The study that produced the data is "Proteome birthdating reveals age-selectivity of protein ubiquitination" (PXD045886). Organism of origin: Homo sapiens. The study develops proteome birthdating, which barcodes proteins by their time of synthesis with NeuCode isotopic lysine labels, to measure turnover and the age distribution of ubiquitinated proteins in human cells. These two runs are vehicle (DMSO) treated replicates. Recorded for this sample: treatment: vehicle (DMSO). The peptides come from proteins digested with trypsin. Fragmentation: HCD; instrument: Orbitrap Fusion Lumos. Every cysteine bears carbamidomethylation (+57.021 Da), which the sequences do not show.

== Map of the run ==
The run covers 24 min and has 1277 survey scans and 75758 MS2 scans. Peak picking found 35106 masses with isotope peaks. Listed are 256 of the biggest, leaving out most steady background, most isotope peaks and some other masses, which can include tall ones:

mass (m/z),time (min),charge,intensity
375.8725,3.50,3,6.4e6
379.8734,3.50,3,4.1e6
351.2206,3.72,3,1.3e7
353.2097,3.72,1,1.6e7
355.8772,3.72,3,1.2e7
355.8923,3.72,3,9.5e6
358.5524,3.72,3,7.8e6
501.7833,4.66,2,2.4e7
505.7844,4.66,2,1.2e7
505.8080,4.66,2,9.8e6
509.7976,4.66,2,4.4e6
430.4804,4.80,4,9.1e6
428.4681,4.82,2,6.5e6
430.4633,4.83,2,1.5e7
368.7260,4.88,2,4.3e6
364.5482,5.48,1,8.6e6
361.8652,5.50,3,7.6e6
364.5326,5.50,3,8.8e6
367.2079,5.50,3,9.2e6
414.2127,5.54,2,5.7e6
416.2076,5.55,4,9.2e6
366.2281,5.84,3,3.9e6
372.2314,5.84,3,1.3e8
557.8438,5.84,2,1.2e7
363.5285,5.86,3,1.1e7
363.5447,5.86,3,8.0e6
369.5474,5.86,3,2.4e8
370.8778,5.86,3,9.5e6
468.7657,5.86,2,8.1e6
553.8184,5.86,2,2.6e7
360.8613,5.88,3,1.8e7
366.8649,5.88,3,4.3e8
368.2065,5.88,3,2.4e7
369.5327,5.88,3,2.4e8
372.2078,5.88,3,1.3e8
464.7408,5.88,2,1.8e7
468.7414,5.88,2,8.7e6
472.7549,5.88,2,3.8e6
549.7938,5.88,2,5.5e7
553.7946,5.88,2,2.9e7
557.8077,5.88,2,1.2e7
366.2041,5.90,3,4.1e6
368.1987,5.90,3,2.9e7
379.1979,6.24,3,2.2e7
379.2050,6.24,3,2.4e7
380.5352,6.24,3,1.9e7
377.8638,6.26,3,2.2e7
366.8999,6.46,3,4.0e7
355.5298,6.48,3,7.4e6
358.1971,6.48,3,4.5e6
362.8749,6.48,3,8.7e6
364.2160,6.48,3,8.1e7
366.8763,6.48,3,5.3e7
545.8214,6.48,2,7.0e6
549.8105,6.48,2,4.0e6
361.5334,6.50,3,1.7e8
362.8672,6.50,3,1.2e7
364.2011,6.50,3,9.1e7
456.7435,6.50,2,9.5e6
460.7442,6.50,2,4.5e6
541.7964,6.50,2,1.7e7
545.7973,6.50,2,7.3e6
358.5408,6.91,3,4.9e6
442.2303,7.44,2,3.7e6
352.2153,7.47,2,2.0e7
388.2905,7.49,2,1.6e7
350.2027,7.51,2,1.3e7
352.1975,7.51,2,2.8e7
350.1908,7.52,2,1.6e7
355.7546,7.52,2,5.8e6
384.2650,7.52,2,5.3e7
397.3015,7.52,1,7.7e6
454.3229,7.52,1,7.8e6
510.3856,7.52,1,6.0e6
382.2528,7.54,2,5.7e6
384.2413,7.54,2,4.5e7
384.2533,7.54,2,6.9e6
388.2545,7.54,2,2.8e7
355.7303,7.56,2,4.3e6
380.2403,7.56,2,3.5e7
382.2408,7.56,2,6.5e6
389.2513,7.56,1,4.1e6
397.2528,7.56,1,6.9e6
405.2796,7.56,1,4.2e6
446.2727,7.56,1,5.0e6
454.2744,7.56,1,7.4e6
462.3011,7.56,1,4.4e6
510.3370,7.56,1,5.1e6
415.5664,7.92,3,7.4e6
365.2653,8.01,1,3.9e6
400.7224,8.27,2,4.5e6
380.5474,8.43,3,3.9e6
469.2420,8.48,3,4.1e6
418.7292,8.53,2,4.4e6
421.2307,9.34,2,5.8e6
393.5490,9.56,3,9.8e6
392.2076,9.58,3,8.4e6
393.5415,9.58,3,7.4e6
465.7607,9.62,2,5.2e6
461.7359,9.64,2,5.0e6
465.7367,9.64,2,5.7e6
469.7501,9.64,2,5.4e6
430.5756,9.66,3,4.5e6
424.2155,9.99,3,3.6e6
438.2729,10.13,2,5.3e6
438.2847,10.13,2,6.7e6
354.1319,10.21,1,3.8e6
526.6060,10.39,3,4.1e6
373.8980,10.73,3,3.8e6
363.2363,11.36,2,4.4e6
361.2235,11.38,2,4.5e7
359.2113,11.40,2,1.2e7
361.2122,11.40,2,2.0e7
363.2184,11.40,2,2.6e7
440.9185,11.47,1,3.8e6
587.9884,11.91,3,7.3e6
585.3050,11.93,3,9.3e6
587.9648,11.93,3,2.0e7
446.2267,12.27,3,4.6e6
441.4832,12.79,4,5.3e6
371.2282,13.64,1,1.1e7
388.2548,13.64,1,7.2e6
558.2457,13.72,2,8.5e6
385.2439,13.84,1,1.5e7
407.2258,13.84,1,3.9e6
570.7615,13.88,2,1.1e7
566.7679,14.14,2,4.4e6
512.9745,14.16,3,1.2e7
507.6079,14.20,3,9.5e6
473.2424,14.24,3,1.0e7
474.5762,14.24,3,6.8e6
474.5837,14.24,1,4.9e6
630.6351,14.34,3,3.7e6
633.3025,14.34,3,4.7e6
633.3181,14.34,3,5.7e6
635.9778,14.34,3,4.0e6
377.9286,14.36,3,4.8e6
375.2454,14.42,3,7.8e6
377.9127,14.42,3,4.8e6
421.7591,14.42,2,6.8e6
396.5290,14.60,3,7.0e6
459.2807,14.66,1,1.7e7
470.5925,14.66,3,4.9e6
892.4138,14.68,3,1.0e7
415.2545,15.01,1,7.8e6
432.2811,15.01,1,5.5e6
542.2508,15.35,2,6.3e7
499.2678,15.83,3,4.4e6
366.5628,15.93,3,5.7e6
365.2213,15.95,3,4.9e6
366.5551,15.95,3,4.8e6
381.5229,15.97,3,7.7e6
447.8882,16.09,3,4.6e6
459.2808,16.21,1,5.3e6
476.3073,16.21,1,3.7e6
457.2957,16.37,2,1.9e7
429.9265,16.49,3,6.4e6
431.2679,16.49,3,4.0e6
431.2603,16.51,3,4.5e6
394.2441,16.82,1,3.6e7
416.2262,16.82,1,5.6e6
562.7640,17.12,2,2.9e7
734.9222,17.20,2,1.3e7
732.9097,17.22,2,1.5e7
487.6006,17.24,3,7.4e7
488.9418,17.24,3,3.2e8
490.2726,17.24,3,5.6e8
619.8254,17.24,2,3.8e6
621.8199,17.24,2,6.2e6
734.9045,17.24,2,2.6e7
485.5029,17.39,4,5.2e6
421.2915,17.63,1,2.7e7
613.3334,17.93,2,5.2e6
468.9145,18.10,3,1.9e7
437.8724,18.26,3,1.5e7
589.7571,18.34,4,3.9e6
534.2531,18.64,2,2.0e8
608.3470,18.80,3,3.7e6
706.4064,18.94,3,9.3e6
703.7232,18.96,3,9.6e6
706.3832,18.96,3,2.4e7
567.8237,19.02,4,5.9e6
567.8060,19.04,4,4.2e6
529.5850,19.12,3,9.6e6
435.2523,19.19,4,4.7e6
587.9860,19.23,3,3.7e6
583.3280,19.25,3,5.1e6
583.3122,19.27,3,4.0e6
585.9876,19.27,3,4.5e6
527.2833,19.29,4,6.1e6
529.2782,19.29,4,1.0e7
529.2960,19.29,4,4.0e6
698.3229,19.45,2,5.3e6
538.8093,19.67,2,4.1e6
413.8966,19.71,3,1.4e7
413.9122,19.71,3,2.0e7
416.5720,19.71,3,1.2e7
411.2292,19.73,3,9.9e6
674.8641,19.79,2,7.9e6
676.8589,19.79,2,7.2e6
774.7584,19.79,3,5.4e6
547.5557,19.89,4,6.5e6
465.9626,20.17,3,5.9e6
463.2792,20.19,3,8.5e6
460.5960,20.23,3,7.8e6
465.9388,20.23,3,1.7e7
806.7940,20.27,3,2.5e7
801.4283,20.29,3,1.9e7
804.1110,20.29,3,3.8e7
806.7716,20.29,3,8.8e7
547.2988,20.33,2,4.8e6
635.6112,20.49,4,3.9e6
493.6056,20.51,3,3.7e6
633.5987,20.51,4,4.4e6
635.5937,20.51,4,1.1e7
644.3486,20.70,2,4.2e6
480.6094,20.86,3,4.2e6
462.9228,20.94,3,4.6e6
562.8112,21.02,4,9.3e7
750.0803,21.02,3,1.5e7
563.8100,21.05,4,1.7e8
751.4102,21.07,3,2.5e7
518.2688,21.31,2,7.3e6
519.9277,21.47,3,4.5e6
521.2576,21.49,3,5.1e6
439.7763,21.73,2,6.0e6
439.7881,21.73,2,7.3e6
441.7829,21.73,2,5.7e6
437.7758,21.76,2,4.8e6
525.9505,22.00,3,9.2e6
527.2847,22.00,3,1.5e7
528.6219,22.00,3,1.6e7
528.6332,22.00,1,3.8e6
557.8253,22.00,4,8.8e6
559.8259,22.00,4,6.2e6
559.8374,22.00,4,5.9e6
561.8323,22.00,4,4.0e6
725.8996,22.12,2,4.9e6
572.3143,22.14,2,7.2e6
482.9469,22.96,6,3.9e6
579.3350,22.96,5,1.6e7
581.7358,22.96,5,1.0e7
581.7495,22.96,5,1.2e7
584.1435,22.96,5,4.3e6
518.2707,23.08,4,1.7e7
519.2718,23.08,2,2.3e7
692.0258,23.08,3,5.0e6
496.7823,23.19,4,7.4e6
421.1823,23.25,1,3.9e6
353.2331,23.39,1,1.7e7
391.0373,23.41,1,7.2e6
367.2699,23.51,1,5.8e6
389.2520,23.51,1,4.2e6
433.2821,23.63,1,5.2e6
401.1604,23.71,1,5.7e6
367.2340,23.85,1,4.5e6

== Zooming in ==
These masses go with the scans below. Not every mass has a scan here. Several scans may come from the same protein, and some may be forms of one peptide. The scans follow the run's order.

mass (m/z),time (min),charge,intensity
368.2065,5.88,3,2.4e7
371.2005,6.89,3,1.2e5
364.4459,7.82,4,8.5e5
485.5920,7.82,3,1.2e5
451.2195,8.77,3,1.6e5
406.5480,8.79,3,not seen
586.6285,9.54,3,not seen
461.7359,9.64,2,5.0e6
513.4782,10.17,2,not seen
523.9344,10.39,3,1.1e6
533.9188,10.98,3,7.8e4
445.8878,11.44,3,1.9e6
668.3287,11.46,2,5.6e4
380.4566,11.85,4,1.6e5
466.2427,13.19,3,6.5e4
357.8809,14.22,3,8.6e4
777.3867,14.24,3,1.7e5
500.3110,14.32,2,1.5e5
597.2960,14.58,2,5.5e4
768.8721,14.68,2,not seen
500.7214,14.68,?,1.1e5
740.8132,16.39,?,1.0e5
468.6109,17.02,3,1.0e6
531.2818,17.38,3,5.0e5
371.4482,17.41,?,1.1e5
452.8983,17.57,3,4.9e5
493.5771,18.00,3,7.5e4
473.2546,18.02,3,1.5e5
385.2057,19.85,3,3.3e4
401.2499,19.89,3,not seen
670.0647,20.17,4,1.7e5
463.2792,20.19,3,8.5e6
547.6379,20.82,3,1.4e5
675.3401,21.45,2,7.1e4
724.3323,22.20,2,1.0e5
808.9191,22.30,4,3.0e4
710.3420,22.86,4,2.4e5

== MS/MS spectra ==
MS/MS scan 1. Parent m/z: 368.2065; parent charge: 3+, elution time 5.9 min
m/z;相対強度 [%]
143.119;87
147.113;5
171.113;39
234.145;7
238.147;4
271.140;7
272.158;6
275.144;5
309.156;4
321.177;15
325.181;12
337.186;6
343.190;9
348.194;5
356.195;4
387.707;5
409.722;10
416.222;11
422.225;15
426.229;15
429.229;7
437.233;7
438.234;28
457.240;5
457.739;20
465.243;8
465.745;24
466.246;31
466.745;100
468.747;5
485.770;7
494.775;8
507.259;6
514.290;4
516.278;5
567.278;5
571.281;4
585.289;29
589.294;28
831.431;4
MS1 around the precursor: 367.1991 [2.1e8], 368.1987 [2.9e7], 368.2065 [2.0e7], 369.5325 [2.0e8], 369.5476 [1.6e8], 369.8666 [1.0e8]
Peak labels: no assignments
ID: unknown

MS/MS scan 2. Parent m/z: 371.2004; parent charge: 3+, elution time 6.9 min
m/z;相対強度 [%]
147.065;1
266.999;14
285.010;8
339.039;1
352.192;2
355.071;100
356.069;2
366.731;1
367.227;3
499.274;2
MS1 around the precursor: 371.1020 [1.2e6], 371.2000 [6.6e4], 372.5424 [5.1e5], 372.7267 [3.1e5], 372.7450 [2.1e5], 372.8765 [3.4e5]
Peak labels: no assignments
ID: VHK[GG]TDLER, 60%
Source protein: Ataxin-3 (ATXN3, P54252), if the peptide is right

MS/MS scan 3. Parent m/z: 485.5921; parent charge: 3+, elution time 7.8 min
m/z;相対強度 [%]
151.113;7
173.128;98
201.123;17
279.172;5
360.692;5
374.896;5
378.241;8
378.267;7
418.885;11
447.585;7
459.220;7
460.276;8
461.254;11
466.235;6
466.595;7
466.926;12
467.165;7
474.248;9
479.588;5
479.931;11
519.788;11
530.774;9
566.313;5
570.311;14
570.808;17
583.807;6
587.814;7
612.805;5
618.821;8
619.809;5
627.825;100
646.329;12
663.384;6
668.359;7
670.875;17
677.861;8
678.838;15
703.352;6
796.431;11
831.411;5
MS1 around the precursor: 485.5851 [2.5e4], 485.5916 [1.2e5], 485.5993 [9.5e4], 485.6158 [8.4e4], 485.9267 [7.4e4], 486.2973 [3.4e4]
Peak labels: 460.276 [y4], 796.431 [y7 +QAH], 519.788 [y8 2+ +K[GG]], 570.311 [y9 2+ +T], 627.825 [y10 2+ +D], 418.885 [y10 3+], 201.123 [b2 +TV], 618.821 [y10-H2O 2+], 173.128 [a2], 479.588 [p-H2O 3+], 459.220 [DTK[GG] internal], 570.808 [y9 2+ M+1]
ID: TVDTK[GG]QAHELAK, 99%
Source protein: GTPase NRas (NRAS, P01111)

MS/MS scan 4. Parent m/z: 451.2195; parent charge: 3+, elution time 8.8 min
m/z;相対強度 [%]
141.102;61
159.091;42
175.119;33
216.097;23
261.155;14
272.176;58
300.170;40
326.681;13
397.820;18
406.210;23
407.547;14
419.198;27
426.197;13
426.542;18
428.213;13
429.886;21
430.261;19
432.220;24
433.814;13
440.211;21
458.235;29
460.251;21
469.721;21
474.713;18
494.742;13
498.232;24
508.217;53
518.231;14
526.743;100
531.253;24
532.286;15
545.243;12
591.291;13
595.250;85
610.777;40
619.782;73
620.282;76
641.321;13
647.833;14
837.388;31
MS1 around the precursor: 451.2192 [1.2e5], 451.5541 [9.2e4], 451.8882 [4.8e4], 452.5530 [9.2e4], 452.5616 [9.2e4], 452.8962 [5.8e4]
Peak labels: 175.119 [y1 +R], 508.217 [y4 +GM[Oxidation]E], 595.250 [y5 +S], 837.388 [y6 +K[GG]], 419.198 [y6 2+], 526.743 [y8 2+ +SQ], 619.782 [y9 2+ +W], 300.170 [b2 +IW], 531.253 [y5-CH4SO], 474.713 [y7-NH3 2+], 494.742 [y8-CH4SO 2+], 518.231 [y8-NH3 2+], 610.777 [y9-H2O 2+], 498.232 [b4-NH3], 272.176 [a2], 429.886 [p-CH4SO 3+], 216.097 [SQ internal], 458.235 [SQK[GG] internal], 159.091 [imm W], 620.282 [y9 2+ M+1]
ID: IWSQK[GG]SGM[Oxidation]ER, 99%
Source protein: 4-trimethylaminobutyraldehyde dehydrogenase (ALDH9A1, P49189)

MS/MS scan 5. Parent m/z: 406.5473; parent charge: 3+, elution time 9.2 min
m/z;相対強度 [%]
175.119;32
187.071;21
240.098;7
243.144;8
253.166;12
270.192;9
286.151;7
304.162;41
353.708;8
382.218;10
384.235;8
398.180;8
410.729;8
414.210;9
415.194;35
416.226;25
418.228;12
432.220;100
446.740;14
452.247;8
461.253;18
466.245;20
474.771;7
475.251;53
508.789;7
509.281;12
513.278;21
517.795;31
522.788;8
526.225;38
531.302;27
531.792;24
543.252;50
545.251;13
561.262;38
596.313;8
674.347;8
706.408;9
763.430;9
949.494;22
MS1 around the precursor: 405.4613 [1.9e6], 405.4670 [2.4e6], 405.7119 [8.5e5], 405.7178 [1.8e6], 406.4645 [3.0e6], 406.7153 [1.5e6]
Peak labels: no assignments
ID: unassigned

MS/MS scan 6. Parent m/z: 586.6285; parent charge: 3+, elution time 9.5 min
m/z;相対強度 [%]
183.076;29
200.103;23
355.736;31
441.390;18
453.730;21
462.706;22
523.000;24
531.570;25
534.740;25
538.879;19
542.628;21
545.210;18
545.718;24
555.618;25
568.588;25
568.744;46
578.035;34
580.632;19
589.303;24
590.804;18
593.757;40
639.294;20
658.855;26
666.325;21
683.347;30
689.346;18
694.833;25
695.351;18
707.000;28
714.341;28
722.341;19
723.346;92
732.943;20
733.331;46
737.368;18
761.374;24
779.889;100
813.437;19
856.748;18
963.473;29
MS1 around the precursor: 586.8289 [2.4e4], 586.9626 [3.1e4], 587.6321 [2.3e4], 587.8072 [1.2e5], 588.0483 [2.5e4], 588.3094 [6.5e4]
Peak labels: 963.473 [y8], 666.325 [y12 2+], 694.833 [y13 2+ +G], 723.346 [y14 2+ +G], 779.889 [y15 2+ +L], 200.103 [b2 +AQ], 714.341 [y14-H2O 2+], 183.076 [b2-NH3]
ID: AQLGGPEAAKSDETAAK[GG], 85%
Source protein: Heat shock protein beta-1 (HSPB1, P04792)

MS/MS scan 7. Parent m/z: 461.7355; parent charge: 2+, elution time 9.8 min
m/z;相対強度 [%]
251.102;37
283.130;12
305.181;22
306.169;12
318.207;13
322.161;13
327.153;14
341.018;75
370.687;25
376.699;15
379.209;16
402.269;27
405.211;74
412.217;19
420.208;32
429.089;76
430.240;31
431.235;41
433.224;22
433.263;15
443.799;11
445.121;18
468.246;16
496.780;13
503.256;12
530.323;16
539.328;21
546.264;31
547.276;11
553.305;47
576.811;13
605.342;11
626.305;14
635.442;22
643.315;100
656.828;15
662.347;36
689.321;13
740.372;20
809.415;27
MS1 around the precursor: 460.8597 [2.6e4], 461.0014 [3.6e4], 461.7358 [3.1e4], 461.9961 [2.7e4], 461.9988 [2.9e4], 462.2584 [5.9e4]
Peak labels: 305.181 [y3 +TGK], 420.208 [y4 +D], 662.347 [y5 +K[GG]], 809.415 [y6 +F], 405.211 [y6 2+], 503.256 [b3 +[Acetyl]-AFK[GG]]
ID: [Acetyl]-AFK[GG]DTGK, 99%
Source protein: Small ribosomal subunit protein uS10 (RPS20, P60866)

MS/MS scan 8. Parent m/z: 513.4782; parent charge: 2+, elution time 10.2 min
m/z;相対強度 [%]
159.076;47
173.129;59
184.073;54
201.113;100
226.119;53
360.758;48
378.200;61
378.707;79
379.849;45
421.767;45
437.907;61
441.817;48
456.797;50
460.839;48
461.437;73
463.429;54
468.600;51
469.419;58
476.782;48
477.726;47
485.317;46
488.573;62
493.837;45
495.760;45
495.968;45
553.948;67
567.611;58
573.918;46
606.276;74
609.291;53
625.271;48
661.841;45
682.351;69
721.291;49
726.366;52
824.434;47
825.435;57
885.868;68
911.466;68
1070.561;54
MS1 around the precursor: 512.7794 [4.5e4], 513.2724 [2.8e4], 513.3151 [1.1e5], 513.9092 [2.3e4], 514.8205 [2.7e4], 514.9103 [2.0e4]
Peak labels: no assignments
ID: unknown

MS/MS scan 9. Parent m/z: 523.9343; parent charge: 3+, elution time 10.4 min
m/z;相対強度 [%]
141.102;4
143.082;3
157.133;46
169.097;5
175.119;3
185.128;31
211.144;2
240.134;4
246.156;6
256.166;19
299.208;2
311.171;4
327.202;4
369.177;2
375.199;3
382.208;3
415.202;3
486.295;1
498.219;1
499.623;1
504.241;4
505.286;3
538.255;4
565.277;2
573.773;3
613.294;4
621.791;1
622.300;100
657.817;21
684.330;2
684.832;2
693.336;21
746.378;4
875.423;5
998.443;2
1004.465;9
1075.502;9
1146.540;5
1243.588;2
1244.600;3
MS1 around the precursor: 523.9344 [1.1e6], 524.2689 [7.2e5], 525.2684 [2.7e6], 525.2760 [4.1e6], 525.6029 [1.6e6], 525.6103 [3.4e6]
Peak labels: 175.119 [y1 +R], 246.156 [y2 +A], 375.199 [y3 +E], 504.241 [y4 +E], 746.378 [y5 +K[GG]], 875.423 [y6 +E], 1004.465 [y7 +E], 1075.502 [y8 +A], 538.255 [y8 2+], 1146.540 [y9 +A], 573.773 [y9 2+], 1243.588 [y10 +P], 622.300 [y10 2+], 657.817 [y11 2+ +A], 693.336 [y12 2+ +A], 185.128 [b2 +AL], 256.166 [b3 +A], 327.202 [b4 +A], 613.294 [y10-H2O 2+], 684.330 [y12-H2O 2+], 157.133 [a2], 299.208 [a4], 141.102 [AP-CO internal], 143.082 [AA internal], 169.097 [AP internal], 240.134 [AAP internal], 311.171 [AAPA internal], 369.177 [PAAE internal], 498.219 [PAAEE internal], 684.832 [y12-H2O 2+ M+1], 1244.600 [y10 M+1]
ID: ALAAPAAEEK[GG]EEAR, 99%
Source protein: Large neutral amino acids transporter small subunit 1 (SLC7A5, Q01650)

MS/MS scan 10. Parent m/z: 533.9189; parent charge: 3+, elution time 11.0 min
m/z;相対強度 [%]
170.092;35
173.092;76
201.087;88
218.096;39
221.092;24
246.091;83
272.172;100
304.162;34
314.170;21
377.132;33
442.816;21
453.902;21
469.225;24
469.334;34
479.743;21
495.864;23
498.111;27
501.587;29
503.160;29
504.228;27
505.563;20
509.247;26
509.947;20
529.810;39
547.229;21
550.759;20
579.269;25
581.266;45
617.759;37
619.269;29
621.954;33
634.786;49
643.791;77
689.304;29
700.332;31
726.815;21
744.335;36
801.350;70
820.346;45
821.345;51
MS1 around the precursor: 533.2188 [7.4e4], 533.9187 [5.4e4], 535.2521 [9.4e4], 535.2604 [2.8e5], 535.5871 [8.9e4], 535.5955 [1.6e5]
Peak labels: 304.162 [y2 +ER], 581.266 [y4 +NY], 744.335 [y5 +Y], 801.350 [y6 +G], 579.269 [y8 2+ +NK[GG]], 643.791 [y9 2+ +E], 700.332 [y10 2+ +I], 201.087 [b2 +AE], 314.170 [b3 +I], 634.786 [y9-H2O 2+], 173.092 [a2]
ID: AEIENK[GG]GYNYER, 99%
Source protein: Schlafen family member 5 (SLFN5, Q08AF3)
Likely also present: NMMAACDPR (2+), giving 246.091 [b2], 272.172 [y2], 377.132 [b3], 547.229 [y4], 689.304 [y6], 820.346 [y7]

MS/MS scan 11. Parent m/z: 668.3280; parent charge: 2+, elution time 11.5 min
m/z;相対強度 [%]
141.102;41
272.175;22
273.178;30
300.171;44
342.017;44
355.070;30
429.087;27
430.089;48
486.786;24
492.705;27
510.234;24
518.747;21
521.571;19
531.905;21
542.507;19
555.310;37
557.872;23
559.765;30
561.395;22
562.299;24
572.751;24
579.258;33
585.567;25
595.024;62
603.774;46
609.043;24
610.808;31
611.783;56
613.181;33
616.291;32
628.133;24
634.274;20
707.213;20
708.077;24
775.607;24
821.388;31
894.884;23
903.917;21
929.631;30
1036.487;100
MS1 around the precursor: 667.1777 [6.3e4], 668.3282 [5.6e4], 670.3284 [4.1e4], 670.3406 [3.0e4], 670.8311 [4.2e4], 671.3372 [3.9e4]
Against scan 4, this peptide measures about 16.00 Da lighter. Shared peaks include scan 4's b2. Shifted by that mass, divided by the ion's charge: that scan's y5 to 579.258, y6 to 821.388, y8 2+ to 518.747, y9 2+ to 611.783.
Peak labels: 579.258 [y5], 821.388 [y6 +K[GG]], 1036.487 [y8 +SQ], 518.747 [y8 2+], 611.783 [y9 2+ +W], 300.171 [b2 +IW], 510.234 [y8-NH3 2+], 572.751 [b9-NH3 2+], 272.175 [a2]
ID: IWSQK[GG]SGMER, 90%
Source protein: 4-trimethylaminobutyraldehyde dehydrogenase (ALDH9A1, P49189)

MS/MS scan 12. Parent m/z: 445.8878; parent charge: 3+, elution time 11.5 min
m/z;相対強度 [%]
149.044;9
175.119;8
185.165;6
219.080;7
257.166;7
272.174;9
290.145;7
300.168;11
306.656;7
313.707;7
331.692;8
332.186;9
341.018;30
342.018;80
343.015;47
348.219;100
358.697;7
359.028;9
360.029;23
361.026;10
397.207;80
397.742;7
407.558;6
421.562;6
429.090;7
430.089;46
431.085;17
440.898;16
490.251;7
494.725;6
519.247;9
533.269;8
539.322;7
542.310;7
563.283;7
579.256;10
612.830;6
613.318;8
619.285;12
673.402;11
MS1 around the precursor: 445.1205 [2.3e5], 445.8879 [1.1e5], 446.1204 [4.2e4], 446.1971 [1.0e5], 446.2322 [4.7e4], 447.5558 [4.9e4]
Relative to scan 4, the neutral mass is about 16.00 Da lighter. The peaks in common include scan 4's b2 and y1. Shifted by that mass: scan 4's y5 to 579.256.
Peak labels: 175.119 [y1 +R], 579.256 [y5], 300.168 [b2 +IW], 272.174 [a2]
ID: IWSQK[GG]SGMER, 90%
Source protein: 4-trimethylaminobutyraldehyde dehydrogenase (ALDH9A1, P49189)

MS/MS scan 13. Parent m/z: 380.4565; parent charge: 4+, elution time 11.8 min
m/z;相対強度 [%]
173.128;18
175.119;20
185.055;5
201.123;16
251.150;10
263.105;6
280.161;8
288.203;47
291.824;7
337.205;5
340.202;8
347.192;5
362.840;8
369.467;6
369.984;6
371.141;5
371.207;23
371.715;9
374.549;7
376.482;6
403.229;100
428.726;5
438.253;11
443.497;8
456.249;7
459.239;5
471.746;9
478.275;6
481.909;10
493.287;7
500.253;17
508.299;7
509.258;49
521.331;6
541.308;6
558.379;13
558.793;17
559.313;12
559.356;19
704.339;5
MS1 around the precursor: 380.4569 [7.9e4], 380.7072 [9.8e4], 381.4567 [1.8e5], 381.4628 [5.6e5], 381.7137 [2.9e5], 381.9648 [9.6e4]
Peak labels: 175.119 [y1 +R], 288.203 [y2 +L], 403.229 [y3 +D], 559.313 [y5 +GV], 280.161 [y5 2+], 251.150 [b2 +LH], 493.287 [b3 +K[GG]], 291.824 [b7 3+], 509.258 [b9 2+ +SG], 558.793 [b10 2+ +V], 541.308 [y5-H2O], 371.207 [b6-NH3 2+], 471.746 [b8-H2O 2+], 500.253 [b9-H2O 2+]
ID: LHK[GG]PPADSGVDLR, 99%
Source protein: Monocarboxylate transporter 4 (SLC16A3, O15427)

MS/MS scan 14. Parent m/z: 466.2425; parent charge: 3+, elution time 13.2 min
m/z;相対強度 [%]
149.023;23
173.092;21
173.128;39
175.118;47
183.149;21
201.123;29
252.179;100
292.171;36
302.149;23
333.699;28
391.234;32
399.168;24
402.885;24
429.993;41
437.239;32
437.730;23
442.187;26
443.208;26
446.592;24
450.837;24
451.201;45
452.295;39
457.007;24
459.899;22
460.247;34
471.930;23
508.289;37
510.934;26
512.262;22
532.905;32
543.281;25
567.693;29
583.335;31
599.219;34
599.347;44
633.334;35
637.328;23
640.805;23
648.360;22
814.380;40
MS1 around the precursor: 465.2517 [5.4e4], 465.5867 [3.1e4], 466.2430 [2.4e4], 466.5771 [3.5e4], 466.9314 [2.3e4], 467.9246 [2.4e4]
Peak labels: no assignments
ID: unidentified

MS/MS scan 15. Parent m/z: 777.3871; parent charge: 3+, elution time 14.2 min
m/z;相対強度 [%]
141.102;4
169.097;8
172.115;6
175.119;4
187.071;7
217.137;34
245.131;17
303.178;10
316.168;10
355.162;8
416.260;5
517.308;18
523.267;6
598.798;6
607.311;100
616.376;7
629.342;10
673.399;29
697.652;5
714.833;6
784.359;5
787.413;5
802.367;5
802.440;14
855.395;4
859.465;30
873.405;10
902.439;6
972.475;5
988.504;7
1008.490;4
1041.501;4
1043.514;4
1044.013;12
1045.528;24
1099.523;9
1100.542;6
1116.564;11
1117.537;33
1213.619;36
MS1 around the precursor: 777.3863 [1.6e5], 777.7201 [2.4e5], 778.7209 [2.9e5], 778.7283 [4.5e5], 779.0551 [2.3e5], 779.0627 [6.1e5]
Peak labels: 175.119 [y1 +R], 303.178 [y2 +Q], 416.260 [y3 +L], 517.308 [y4 +T], 616.376 [y5 +V], 673.399 [y6 +G], 802.440 [y7 +E], 859.465 [y8 +G], 988.504 [y9 +E], 1045.528 [y10 +G], 523.267 [y10 2+], 1116.564 [y11 +A], 1213.619 [y12 +P], 607.311 [y12 2+], 972.475 [y19 2+], 1043.514 [y21 2+ +AA], 245.131 [b2 +ML], 316.168 [b3 +A], 629.342 [b5 +AK[GG]], 787.413 [b7 +SA], 902.439 [b8 +D], 1117.537 [b11 +GSA], 1099.523 [b11-H2O], 217.137 [a2], 141.102 [AP-CO internal], 169.097 [AP internal], 187.071 [AD internal], 355.162 [PAGE internal]
ID: MLAAK[GG]SADGSAPAGEGEGVTLQR, 99%
Source protein: Large neutral amino acids transporter small subunit 1 (SLC7A5, Q01650)

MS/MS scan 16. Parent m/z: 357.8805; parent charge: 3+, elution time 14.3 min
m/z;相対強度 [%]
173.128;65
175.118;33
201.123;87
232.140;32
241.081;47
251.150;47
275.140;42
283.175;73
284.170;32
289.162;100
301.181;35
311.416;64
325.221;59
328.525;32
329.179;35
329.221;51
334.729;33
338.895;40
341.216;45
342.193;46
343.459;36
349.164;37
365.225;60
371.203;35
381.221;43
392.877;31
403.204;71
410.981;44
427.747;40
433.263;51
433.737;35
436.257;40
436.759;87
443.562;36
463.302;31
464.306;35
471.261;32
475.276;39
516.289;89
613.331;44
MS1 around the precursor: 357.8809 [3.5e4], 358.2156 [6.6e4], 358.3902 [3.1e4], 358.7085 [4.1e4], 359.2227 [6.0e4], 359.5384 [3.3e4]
Peak labels: 175.118 [y1 +R], 232.140 [y2 +G], 289.162 [y3 +G], 403.204 [y4 +N], 516.289 [y5 +L], 436.257 [y7 2+ +LK[GG]], 201.123 [b2 +LS], 371.203 [y6-NH3 2+], 427.747 [y7-NH3 2+], 471.261 [y8-NH3 2+], 173.128 [a2]
ID: LSLK[GG]LNGGR, 99%
Source protein: Small nuclear ribonucleoprotein G (SNRPG, P62308)

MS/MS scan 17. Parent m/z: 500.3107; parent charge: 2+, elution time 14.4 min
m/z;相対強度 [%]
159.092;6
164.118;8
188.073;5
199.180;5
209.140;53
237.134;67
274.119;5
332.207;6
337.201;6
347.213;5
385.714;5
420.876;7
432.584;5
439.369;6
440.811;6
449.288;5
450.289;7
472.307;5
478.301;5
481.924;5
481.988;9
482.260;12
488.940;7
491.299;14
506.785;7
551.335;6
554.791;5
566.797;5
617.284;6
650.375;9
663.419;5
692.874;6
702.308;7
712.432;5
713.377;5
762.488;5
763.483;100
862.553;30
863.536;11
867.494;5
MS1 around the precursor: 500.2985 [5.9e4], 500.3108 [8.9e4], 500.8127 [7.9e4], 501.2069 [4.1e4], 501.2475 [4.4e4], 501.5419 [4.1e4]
Peak labels: 337.201 [y3 +GEK[Label:2H(4)]], 450.289 [y4 +L], 551.335 [y5 +T], 763.483 [y7 +LV], 862.553 [y8 +V], 237.134 [b2 +HV], 449.288 [b4 +LV], 663.419 [b6 +TL], 332.207 [b6 2+], 209.140 [a2], 491.299 [p-H2O 2+]
ID: HVLVTLGEK[Label:2H(4)], 98%
Source protein: Myosin light polypeptide 6 (MYL6, P60660)

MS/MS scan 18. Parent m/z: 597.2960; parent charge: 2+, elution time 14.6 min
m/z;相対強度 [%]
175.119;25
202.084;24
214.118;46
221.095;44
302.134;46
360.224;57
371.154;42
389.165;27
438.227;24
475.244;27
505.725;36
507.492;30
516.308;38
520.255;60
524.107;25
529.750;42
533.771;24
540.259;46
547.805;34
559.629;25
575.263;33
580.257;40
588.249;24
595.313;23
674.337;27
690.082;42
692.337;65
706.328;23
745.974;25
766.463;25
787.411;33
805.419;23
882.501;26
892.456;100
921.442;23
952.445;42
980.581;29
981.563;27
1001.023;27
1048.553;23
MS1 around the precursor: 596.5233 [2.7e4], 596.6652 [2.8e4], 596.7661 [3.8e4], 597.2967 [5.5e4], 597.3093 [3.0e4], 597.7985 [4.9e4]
Peak labels: 360.224 [y2 +K[GG]V], 520.255 [y3 +C], 692.337 [y5 +TA], 805.419 [y6 +L], 892.456 [y7 +S], 302.134 [b3 +SDV], 389.165 [b4 +S], 674.337 [b7 +LTA], 787.411 [y6-H2O], 371.154 [b4-H2O], 529.750 [b9-H2O 2+], 575.263 [TACK[GG] internal]
ID: SDVSLTACK[GG]V, 99%
Source protein: HLA class I histocompatibility antigen, A alpha chain (HLA-A, P04439)

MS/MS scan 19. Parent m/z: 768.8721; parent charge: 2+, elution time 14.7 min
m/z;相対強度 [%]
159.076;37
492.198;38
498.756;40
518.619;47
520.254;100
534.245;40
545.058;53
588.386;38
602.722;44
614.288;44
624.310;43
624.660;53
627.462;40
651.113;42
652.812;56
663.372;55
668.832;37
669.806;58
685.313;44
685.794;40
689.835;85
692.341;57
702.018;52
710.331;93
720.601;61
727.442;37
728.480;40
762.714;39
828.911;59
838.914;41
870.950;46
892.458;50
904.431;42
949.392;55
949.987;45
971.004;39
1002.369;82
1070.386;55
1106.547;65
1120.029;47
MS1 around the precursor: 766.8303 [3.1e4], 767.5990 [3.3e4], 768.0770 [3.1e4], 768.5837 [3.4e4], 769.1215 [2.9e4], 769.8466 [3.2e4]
Peak labels: 520.254 [y3 +CK[GG]V], 692.341 [y5 +TA], 892.458 [y7 +SL], 1106.547 [y9 +DV], 689.835 [y12 2+ +QGS], 159.076 [b2 +SA], 710.331 [b13 2+]
ID: SAQGSDVSLTACK[GG]V, 35%
Source protein: HLA class I histocompatibility antigen, A alpha chain (HLA-A, P04439), if the peptide is right

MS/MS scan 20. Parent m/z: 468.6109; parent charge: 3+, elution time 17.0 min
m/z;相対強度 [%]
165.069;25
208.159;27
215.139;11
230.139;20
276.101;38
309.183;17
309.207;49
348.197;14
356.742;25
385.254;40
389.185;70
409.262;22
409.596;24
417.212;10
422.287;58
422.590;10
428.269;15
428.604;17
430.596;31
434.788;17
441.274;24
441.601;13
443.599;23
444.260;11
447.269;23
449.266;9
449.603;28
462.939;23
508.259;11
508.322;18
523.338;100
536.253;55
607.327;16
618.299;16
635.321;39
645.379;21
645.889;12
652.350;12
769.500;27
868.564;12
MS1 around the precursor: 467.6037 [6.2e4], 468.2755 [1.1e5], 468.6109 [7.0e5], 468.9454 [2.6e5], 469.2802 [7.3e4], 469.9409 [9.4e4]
Peak labels: 208.159 [y2 +GK[Label:2H(4)]], 309.207 [y3 +T], 422.287 [y4 +L], 523.338 [y5 +T], 430.596 [y11 3+], 449.603 [y12 3+ +G], 462.939 [p-NH3 3+], 389.185 [M[Oxidation]QI internal], 536.253 [M[Oxidation]QIF internal]
ID: GGM[Oxidation]QIFVK[Label:2H(4)]TLTGK[Label:2H(4)], 70%
Source protein: Polyubiquitin-C (UBC, P0CG48) (or a close relative), if the peptide is right

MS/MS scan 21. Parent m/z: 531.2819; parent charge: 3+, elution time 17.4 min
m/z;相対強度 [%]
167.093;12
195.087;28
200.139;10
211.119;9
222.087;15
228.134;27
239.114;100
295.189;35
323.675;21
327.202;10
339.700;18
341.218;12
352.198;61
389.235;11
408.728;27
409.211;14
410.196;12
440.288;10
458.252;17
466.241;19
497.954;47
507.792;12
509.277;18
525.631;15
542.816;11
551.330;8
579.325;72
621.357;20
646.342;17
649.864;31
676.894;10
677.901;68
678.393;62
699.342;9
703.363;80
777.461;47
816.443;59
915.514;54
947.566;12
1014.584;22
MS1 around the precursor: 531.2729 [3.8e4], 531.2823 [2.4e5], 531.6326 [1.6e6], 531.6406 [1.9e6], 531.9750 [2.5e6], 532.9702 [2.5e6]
Peak labels: no assignments
ID: TQEAIIQIM[Oxidation]K[GG]MR, 45%; or TQEAIIQIMK[GG]M[Oxidation]R, 15%
Too few site-determining ions to place the modification firmly.
Source protein: Cullin-5 (CUL5, Q93034), if the peptide is right

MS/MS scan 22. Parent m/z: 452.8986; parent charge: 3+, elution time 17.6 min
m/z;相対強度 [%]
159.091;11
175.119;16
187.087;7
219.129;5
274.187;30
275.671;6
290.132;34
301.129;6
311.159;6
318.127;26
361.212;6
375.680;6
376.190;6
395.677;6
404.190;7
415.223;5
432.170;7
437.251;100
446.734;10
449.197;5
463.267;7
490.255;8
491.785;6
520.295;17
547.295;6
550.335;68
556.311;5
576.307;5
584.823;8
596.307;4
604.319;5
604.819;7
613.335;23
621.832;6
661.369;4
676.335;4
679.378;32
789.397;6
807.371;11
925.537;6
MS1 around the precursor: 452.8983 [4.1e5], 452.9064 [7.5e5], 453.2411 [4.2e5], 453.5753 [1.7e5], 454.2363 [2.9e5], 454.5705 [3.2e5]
Peak labels: no assignments
ID: unknown

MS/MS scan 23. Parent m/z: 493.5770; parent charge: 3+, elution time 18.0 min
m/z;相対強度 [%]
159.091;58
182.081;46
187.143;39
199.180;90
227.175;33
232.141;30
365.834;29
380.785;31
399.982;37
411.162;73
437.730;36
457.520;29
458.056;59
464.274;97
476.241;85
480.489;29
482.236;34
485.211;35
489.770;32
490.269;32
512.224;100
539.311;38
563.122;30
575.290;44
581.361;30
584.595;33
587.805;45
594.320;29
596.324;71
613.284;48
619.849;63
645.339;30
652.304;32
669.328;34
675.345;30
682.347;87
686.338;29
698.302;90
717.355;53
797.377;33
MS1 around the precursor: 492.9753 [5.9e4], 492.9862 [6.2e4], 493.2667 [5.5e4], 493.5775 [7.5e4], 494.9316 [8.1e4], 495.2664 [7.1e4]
Peak labels: 464.274 [y5], 682.347 [y7 +SM], 512.224 [b5], 698.302 [b6 +W], 797.377 [b7 +V], 159.091 [imm W]
ID: HYGPGWVSMANAGK[Label:2H(4)], 65%
Source protein: Peptidyl-prolyl cis-trans isomerase B (PPIB, P23284), if the peptide is right

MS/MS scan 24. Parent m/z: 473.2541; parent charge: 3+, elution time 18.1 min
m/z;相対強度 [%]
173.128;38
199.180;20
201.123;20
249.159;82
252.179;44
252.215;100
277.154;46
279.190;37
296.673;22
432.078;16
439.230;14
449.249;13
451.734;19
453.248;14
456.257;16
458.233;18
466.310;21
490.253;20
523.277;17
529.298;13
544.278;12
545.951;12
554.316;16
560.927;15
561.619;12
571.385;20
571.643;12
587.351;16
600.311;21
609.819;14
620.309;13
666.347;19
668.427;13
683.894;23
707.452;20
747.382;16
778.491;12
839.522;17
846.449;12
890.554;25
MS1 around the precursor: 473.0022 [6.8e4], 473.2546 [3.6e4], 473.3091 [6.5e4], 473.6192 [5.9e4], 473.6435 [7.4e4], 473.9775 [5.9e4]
Peak labels: 587.351 [y5], 747.382 [y6 +C], 846.449 [y7 +V], 201.123 [b2 +SL], 600.311 [y9-H2O 2+], 173.128 [a2]
ID: SLEK[GG]VCADLIR, 90%
Source protein: Small ribosomal subunit protein uS10 (RPS20, P60866)

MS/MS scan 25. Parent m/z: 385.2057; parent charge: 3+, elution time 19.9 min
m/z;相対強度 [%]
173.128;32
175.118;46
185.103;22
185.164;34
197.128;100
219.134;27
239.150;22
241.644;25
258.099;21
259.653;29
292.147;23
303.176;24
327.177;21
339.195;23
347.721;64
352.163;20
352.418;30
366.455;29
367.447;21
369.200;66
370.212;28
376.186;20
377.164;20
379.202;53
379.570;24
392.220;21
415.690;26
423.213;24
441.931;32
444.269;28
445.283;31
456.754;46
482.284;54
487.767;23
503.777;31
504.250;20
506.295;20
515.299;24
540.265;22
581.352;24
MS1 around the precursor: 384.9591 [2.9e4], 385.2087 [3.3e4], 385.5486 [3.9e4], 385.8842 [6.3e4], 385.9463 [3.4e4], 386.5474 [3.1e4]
Peak labels: no assignments
ID: none found

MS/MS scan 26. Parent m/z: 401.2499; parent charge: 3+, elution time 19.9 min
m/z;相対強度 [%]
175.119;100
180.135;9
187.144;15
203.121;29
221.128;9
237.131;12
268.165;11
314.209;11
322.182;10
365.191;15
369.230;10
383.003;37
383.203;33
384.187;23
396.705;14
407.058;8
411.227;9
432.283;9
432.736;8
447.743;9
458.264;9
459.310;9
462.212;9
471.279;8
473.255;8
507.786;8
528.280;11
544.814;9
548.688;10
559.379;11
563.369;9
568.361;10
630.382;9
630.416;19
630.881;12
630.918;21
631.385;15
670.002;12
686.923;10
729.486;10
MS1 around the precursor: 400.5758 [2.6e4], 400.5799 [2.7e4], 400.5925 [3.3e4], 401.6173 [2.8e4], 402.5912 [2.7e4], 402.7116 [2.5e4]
Peak labels: 180.135 [y3 2+ +LVK], 559.379 [y5 +SL], 630.416 [y6 +A], 729.486 [y7 +V], 473.255 [b3 +MVK[GG]], 237.131 [b3 2+], 322.182 [b5 2+ +VA], 203.121 [a2]
ID: MVK[GG]VASLLVK, 90%
Source protein: Hypoxanthine-guanine phosphoribosyltransferase (HPRT1, P00492)

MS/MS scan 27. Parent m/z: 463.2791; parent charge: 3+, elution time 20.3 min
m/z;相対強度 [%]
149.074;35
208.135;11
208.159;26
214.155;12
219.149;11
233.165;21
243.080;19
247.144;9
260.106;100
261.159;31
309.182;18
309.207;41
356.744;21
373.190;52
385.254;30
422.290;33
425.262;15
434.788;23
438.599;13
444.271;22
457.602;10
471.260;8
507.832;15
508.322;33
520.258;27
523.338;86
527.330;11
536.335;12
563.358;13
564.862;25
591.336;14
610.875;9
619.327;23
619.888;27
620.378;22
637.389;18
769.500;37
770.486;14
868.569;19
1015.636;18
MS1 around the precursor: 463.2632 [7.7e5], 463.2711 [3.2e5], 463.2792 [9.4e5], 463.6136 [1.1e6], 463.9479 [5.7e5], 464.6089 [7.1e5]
Peak labels: 208.159 [y2 +GK[Label:2H(4)]], 309.207 [y3 +T], 422.290 [y4 +L], 523.338 [y5 +T], 637.389 [y11 2+], 425.262 [y11 3+], 444.271 [y12 3+ +G], 563.358 [y10-NH3 2+], 457.602 [p-NH3 3+], 373.190 [MQI internal], 520.258 [MQIF internal]
ID: GGMQIFVK[Label:2H(4)]TLTGK[Label:2H(4)], 75%
Source protein: Polyubiquitin-C (UBC, P0CG48) (or a close relative), if the peptide is right

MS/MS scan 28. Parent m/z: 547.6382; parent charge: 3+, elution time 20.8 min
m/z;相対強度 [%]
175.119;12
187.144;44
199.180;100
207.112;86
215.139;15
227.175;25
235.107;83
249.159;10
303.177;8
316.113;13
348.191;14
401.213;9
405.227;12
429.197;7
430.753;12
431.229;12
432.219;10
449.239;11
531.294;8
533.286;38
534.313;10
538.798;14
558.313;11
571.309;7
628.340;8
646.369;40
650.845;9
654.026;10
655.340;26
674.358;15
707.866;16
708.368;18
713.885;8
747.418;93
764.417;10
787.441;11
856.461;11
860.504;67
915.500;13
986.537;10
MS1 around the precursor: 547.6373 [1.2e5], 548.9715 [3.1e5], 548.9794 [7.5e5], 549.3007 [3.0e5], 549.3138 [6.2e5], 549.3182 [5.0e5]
Peak labels: 175.119 [y1 +R], 303.177 [y2 +Q], 432.219 [y3 +E], 674.358 [y4 +K[GG]], 787.441 [y5 +L], 915.500 [y6 +Q], 986.537 [y7 +A], 707.866 [y11 2+], 764.417 [y12 2+ +I], 227.175 [b2 +LI], 199.180 [a2], 316.113 [GEE internal], 429.197 [IGEE internal], 708.368 [y11 2+ M+1]
ID: LIGEELAQLK[GG]EQR, 99%
Source protein: Ataxin-3 (ATXN3, P54252)

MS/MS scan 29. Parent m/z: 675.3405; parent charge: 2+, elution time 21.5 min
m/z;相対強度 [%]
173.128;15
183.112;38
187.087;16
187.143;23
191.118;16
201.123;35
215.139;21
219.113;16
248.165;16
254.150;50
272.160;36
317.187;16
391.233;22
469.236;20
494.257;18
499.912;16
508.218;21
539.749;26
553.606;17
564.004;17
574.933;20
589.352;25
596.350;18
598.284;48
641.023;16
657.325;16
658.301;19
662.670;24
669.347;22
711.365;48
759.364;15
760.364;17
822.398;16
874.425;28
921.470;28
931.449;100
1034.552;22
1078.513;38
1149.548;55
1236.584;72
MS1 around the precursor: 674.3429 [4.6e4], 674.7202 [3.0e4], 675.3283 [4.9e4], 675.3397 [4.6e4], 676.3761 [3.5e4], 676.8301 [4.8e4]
Peak labels: 469.236 [y4], 598.284 [y5 +E], 711.365 [y6 +L], 874.425 [y7 +Y], 931.449 [y8 +G], 1078.513 [y9 +F], 1149.548 [y10 +A], 1236.584 [y11 +S], 201.123 [b2 +IS], 272.160 [b3 +A], 183.112 [b2-H2O], 254.150 [b3-H2O], 173.128 [a2], 191.118 [AF-CO internal], 219.113 [AF internal]
ID: ISAFGYLECSAK[Label:2H(4)], 99%
Source protein: Rho-related GTP-binding protein RhoC (RHOC, P08134)

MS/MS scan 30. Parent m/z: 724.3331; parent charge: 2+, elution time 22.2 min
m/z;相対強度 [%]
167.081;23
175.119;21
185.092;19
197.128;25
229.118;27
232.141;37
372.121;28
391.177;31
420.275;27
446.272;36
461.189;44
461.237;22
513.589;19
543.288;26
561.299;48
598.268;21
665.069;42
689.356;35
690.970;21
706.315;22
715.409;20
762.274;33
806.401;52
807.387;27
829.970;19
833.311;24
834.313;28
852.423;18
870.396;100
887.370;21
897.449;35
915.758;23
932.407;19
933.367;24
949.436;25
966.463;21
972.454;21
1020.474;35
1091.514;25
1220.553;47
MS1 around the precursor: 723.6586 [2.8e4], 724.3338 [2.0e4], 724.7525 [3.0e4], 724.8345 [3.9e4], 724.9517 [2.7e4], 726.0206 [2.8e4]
Peak labels: 175.119 [y1 +R], 232.141 [y2 +G], 870.396 [y7], 706.315 [y6-NH3], 806.401 [y7-CH4SO], 461.189 [b4-H2O]
ID: MVM[Oxidation]TVFACLM[Oxidation]GR, 65%; or M[Oxidation]VMTVFACLM[Oxidation]GR, 25%
Too few site-determining ions to place the modification firmly.
Source protein: Plastin-3 (PLS3, P13797)

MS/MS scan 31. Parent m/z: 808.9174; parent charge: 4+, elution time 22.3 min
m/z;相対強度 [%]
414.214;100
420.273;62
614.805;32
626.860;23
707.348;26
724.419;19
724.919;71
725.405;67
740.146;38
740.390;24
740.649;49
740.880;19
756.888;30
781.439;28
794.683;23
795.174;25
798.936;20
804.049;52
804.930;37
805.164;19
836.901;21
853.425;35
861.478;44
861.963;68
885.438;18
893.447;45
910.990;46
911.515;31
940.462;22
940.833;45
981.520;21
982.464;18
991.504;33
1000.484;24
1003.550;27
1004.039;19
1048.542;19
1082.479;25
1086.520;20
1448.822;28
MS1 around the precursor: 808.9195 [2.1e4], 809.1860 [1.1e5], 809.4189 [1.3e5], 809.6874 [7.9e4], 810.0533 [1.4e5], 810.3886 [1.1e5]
Peak labels: 853.425 [y7], 981.520 [y8 +K], 893.447 [y15 2+], 885.438 [b8]
ID: GLFYFLGSIVNFSQDPDVHLKYIQAACK at M+2, 60%
Source protein: Clathrin heavy chain 2 (CLTCL1, P53675), if the peptide is right

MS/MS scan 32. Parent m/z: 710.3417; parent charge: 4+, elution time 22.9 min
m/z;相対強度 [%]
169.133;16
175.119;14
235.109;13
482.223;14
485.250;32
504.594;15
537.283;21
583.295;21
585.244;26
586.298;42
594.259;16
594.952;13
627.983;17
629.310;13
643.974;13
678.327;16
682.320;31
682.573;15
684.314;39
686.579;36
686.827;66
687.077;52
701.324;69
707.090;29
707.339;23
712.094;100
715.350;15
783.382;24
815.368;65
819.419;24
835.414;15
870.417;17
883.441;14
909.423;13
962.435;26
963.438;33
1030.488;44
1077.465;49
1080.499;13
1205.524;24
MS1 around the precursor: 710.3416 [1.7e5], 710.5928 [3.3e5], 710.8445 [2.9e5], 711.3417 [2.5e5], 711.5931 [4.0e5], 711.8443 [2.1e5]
Peak labels: 175.119 [y1 +R], 485.250 [y3 +FY], 586.298 [y4 +T], 701.324 [y5 +D], 815.368 [y6 +N], 962.435 [y7 +F], 1077.465 [y8 +D], 1205.524 [y9 +Q], 585.244 [b5], 684.314 [b6 +V], 783.382 [b7 +V], 594.259 [y9-H2O 2+], 169.133 [a2]
ID: VPNCNVVPHFNK[GG]IQDFNDTFYR, 99%
Source protein: NEDD8-activating enzyme E1 catalytic subunit (UBA3, Q8TBC4)

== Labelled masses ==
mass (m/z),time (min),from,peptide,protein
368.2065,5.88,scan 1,not assigned,-
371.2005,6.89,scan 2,VHK[GG]TDLER (uncertain),"ATXN3, if the peptide is right"
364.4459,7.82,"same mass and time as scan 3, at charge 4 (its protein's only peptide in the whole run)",TVDTK[GG]QAHELAK,NRAS (rests on one peptide)
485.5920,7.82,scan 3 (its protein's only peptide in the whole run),TVDTK[GG]QAHELAK,NRAS (rests on one peptide)
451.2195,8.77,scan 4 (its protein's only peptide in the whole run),IWSQK[GG]SGM[Oxidation]ER,ALDH9A1 (rests on one peptide)
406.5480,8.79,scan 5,not assigned,-
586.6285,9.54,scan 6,AQLGGPEAAKSDETAAK[GG],HSPB1
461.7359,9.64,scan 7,[Acetyl]-AFK[GG]DTGK,RPS20
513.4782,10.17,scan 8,not assigned,-
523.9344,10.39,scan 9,ALAAPAAEEK[GG]EEAR,SLC7A5
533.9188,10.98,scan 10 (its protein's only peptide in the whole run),AEIENK[GG]GYNYER,SLFN5 (rests on one peptide)
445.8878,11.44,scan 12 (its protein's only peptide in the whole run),IWSQK[GG]SGMER,ALDH9A1 (rests on one peptide)
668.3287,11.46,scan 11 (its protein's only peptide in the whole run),IWSQK[GG]SGMER,ALDH9A1 (rests on one peptide)
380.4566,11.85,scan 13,LHK[GG]PPADSGVDLR,SLC16A3
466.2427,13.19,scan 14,not assigned,-
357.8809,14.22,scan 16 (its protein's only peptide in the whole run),LSLK[GG]LNGGR,SNRPG (rests on one peptide)
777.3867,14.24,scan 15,MLAAK[GG]SADGSAPAGEGEGVTLQR,SLC7A5
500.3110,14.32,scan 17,HVLVTLGEK[Label:2H(4)],MYL6
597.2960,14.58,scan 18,SDVSLTACK[GG]V,HLA-A
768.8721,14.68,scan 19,SAQGSDVSLTACK[GG]V (only a guess),"HLA-A, if the peptide is right"
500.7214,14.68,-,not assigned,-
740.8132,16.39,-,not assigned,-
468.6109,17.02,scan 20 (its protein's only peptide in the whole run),GGM[Oxidation]QIFVK[Label:2H(4)]TLTGK[Label:2H(4)] (uncertain),"UBC (or a close relative), if the peptide is right (rests on one peptide)"
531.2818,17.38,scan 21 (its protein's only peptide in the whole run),TQEAIIQIM[Oxidation]K[GG]MR (only a guess),"CUL5, if the peptide is right (rests on one peptide)"
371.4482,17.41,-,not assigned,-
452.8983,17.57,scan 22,not assigned,-
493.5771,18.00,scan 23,HYGPGWVSMANAGK[Label:2H(4)] (uncertain),"PPIB, if the peptide is right"
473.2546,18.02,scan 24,SLEK[GG]VCADLIR,RPS20
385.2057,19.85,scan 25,not assigned,-
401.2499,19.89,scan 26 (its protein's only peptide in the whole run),MVK[GG]VASLLVK,HPRT1 (rests on one peptide)
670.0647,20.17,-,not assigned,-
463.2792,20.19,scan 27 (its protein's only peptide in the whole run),GGMQIFVK[Label:2H(4)]TLTGK[Label:2H(4)] (uncertain),"UBC (or a close relative), if the peptide is right (rests on one peptide)"
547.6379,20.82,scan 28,LIGEELAQLK[GG]EQR,ATXN3
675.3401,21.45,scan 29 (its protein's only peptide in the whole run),ISAFGYLECSAK[Label:2H(4)],RHOC (rests on one peptide)
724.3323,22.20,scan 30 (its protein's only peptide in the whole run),MVM[Oxidation]TVFACLM[Oxidation]GR (site uncertain),PLS3 (rests on one peptide)
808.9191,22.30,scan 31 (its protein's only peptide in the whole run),GLFYFLGSIVNFSQDPDVHLKYIQAACK at M+2 (uncertain),"CLTCL1, if the peptide is right (rests on one peptide)"
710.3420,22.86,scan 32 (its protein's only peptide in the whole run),VPNCNVVPHFNK[GG]IQDFNDTFYR,UBA3 (rests on one peptide)

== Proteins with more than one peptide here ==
- Scans 7 and 24: 2 peptides of Small ribosomal subunit protein uS10 (RPS20, P60866). These scans cover residues 2-8 and 31-41 of its 119 residues.
- Scans 9 and 15: 2 peptides of Large neutral amino acids transporter small subunit 1 (SLC7A5, Q01650). These scans cover residues 10-23 and 26-48 of its 507 residues.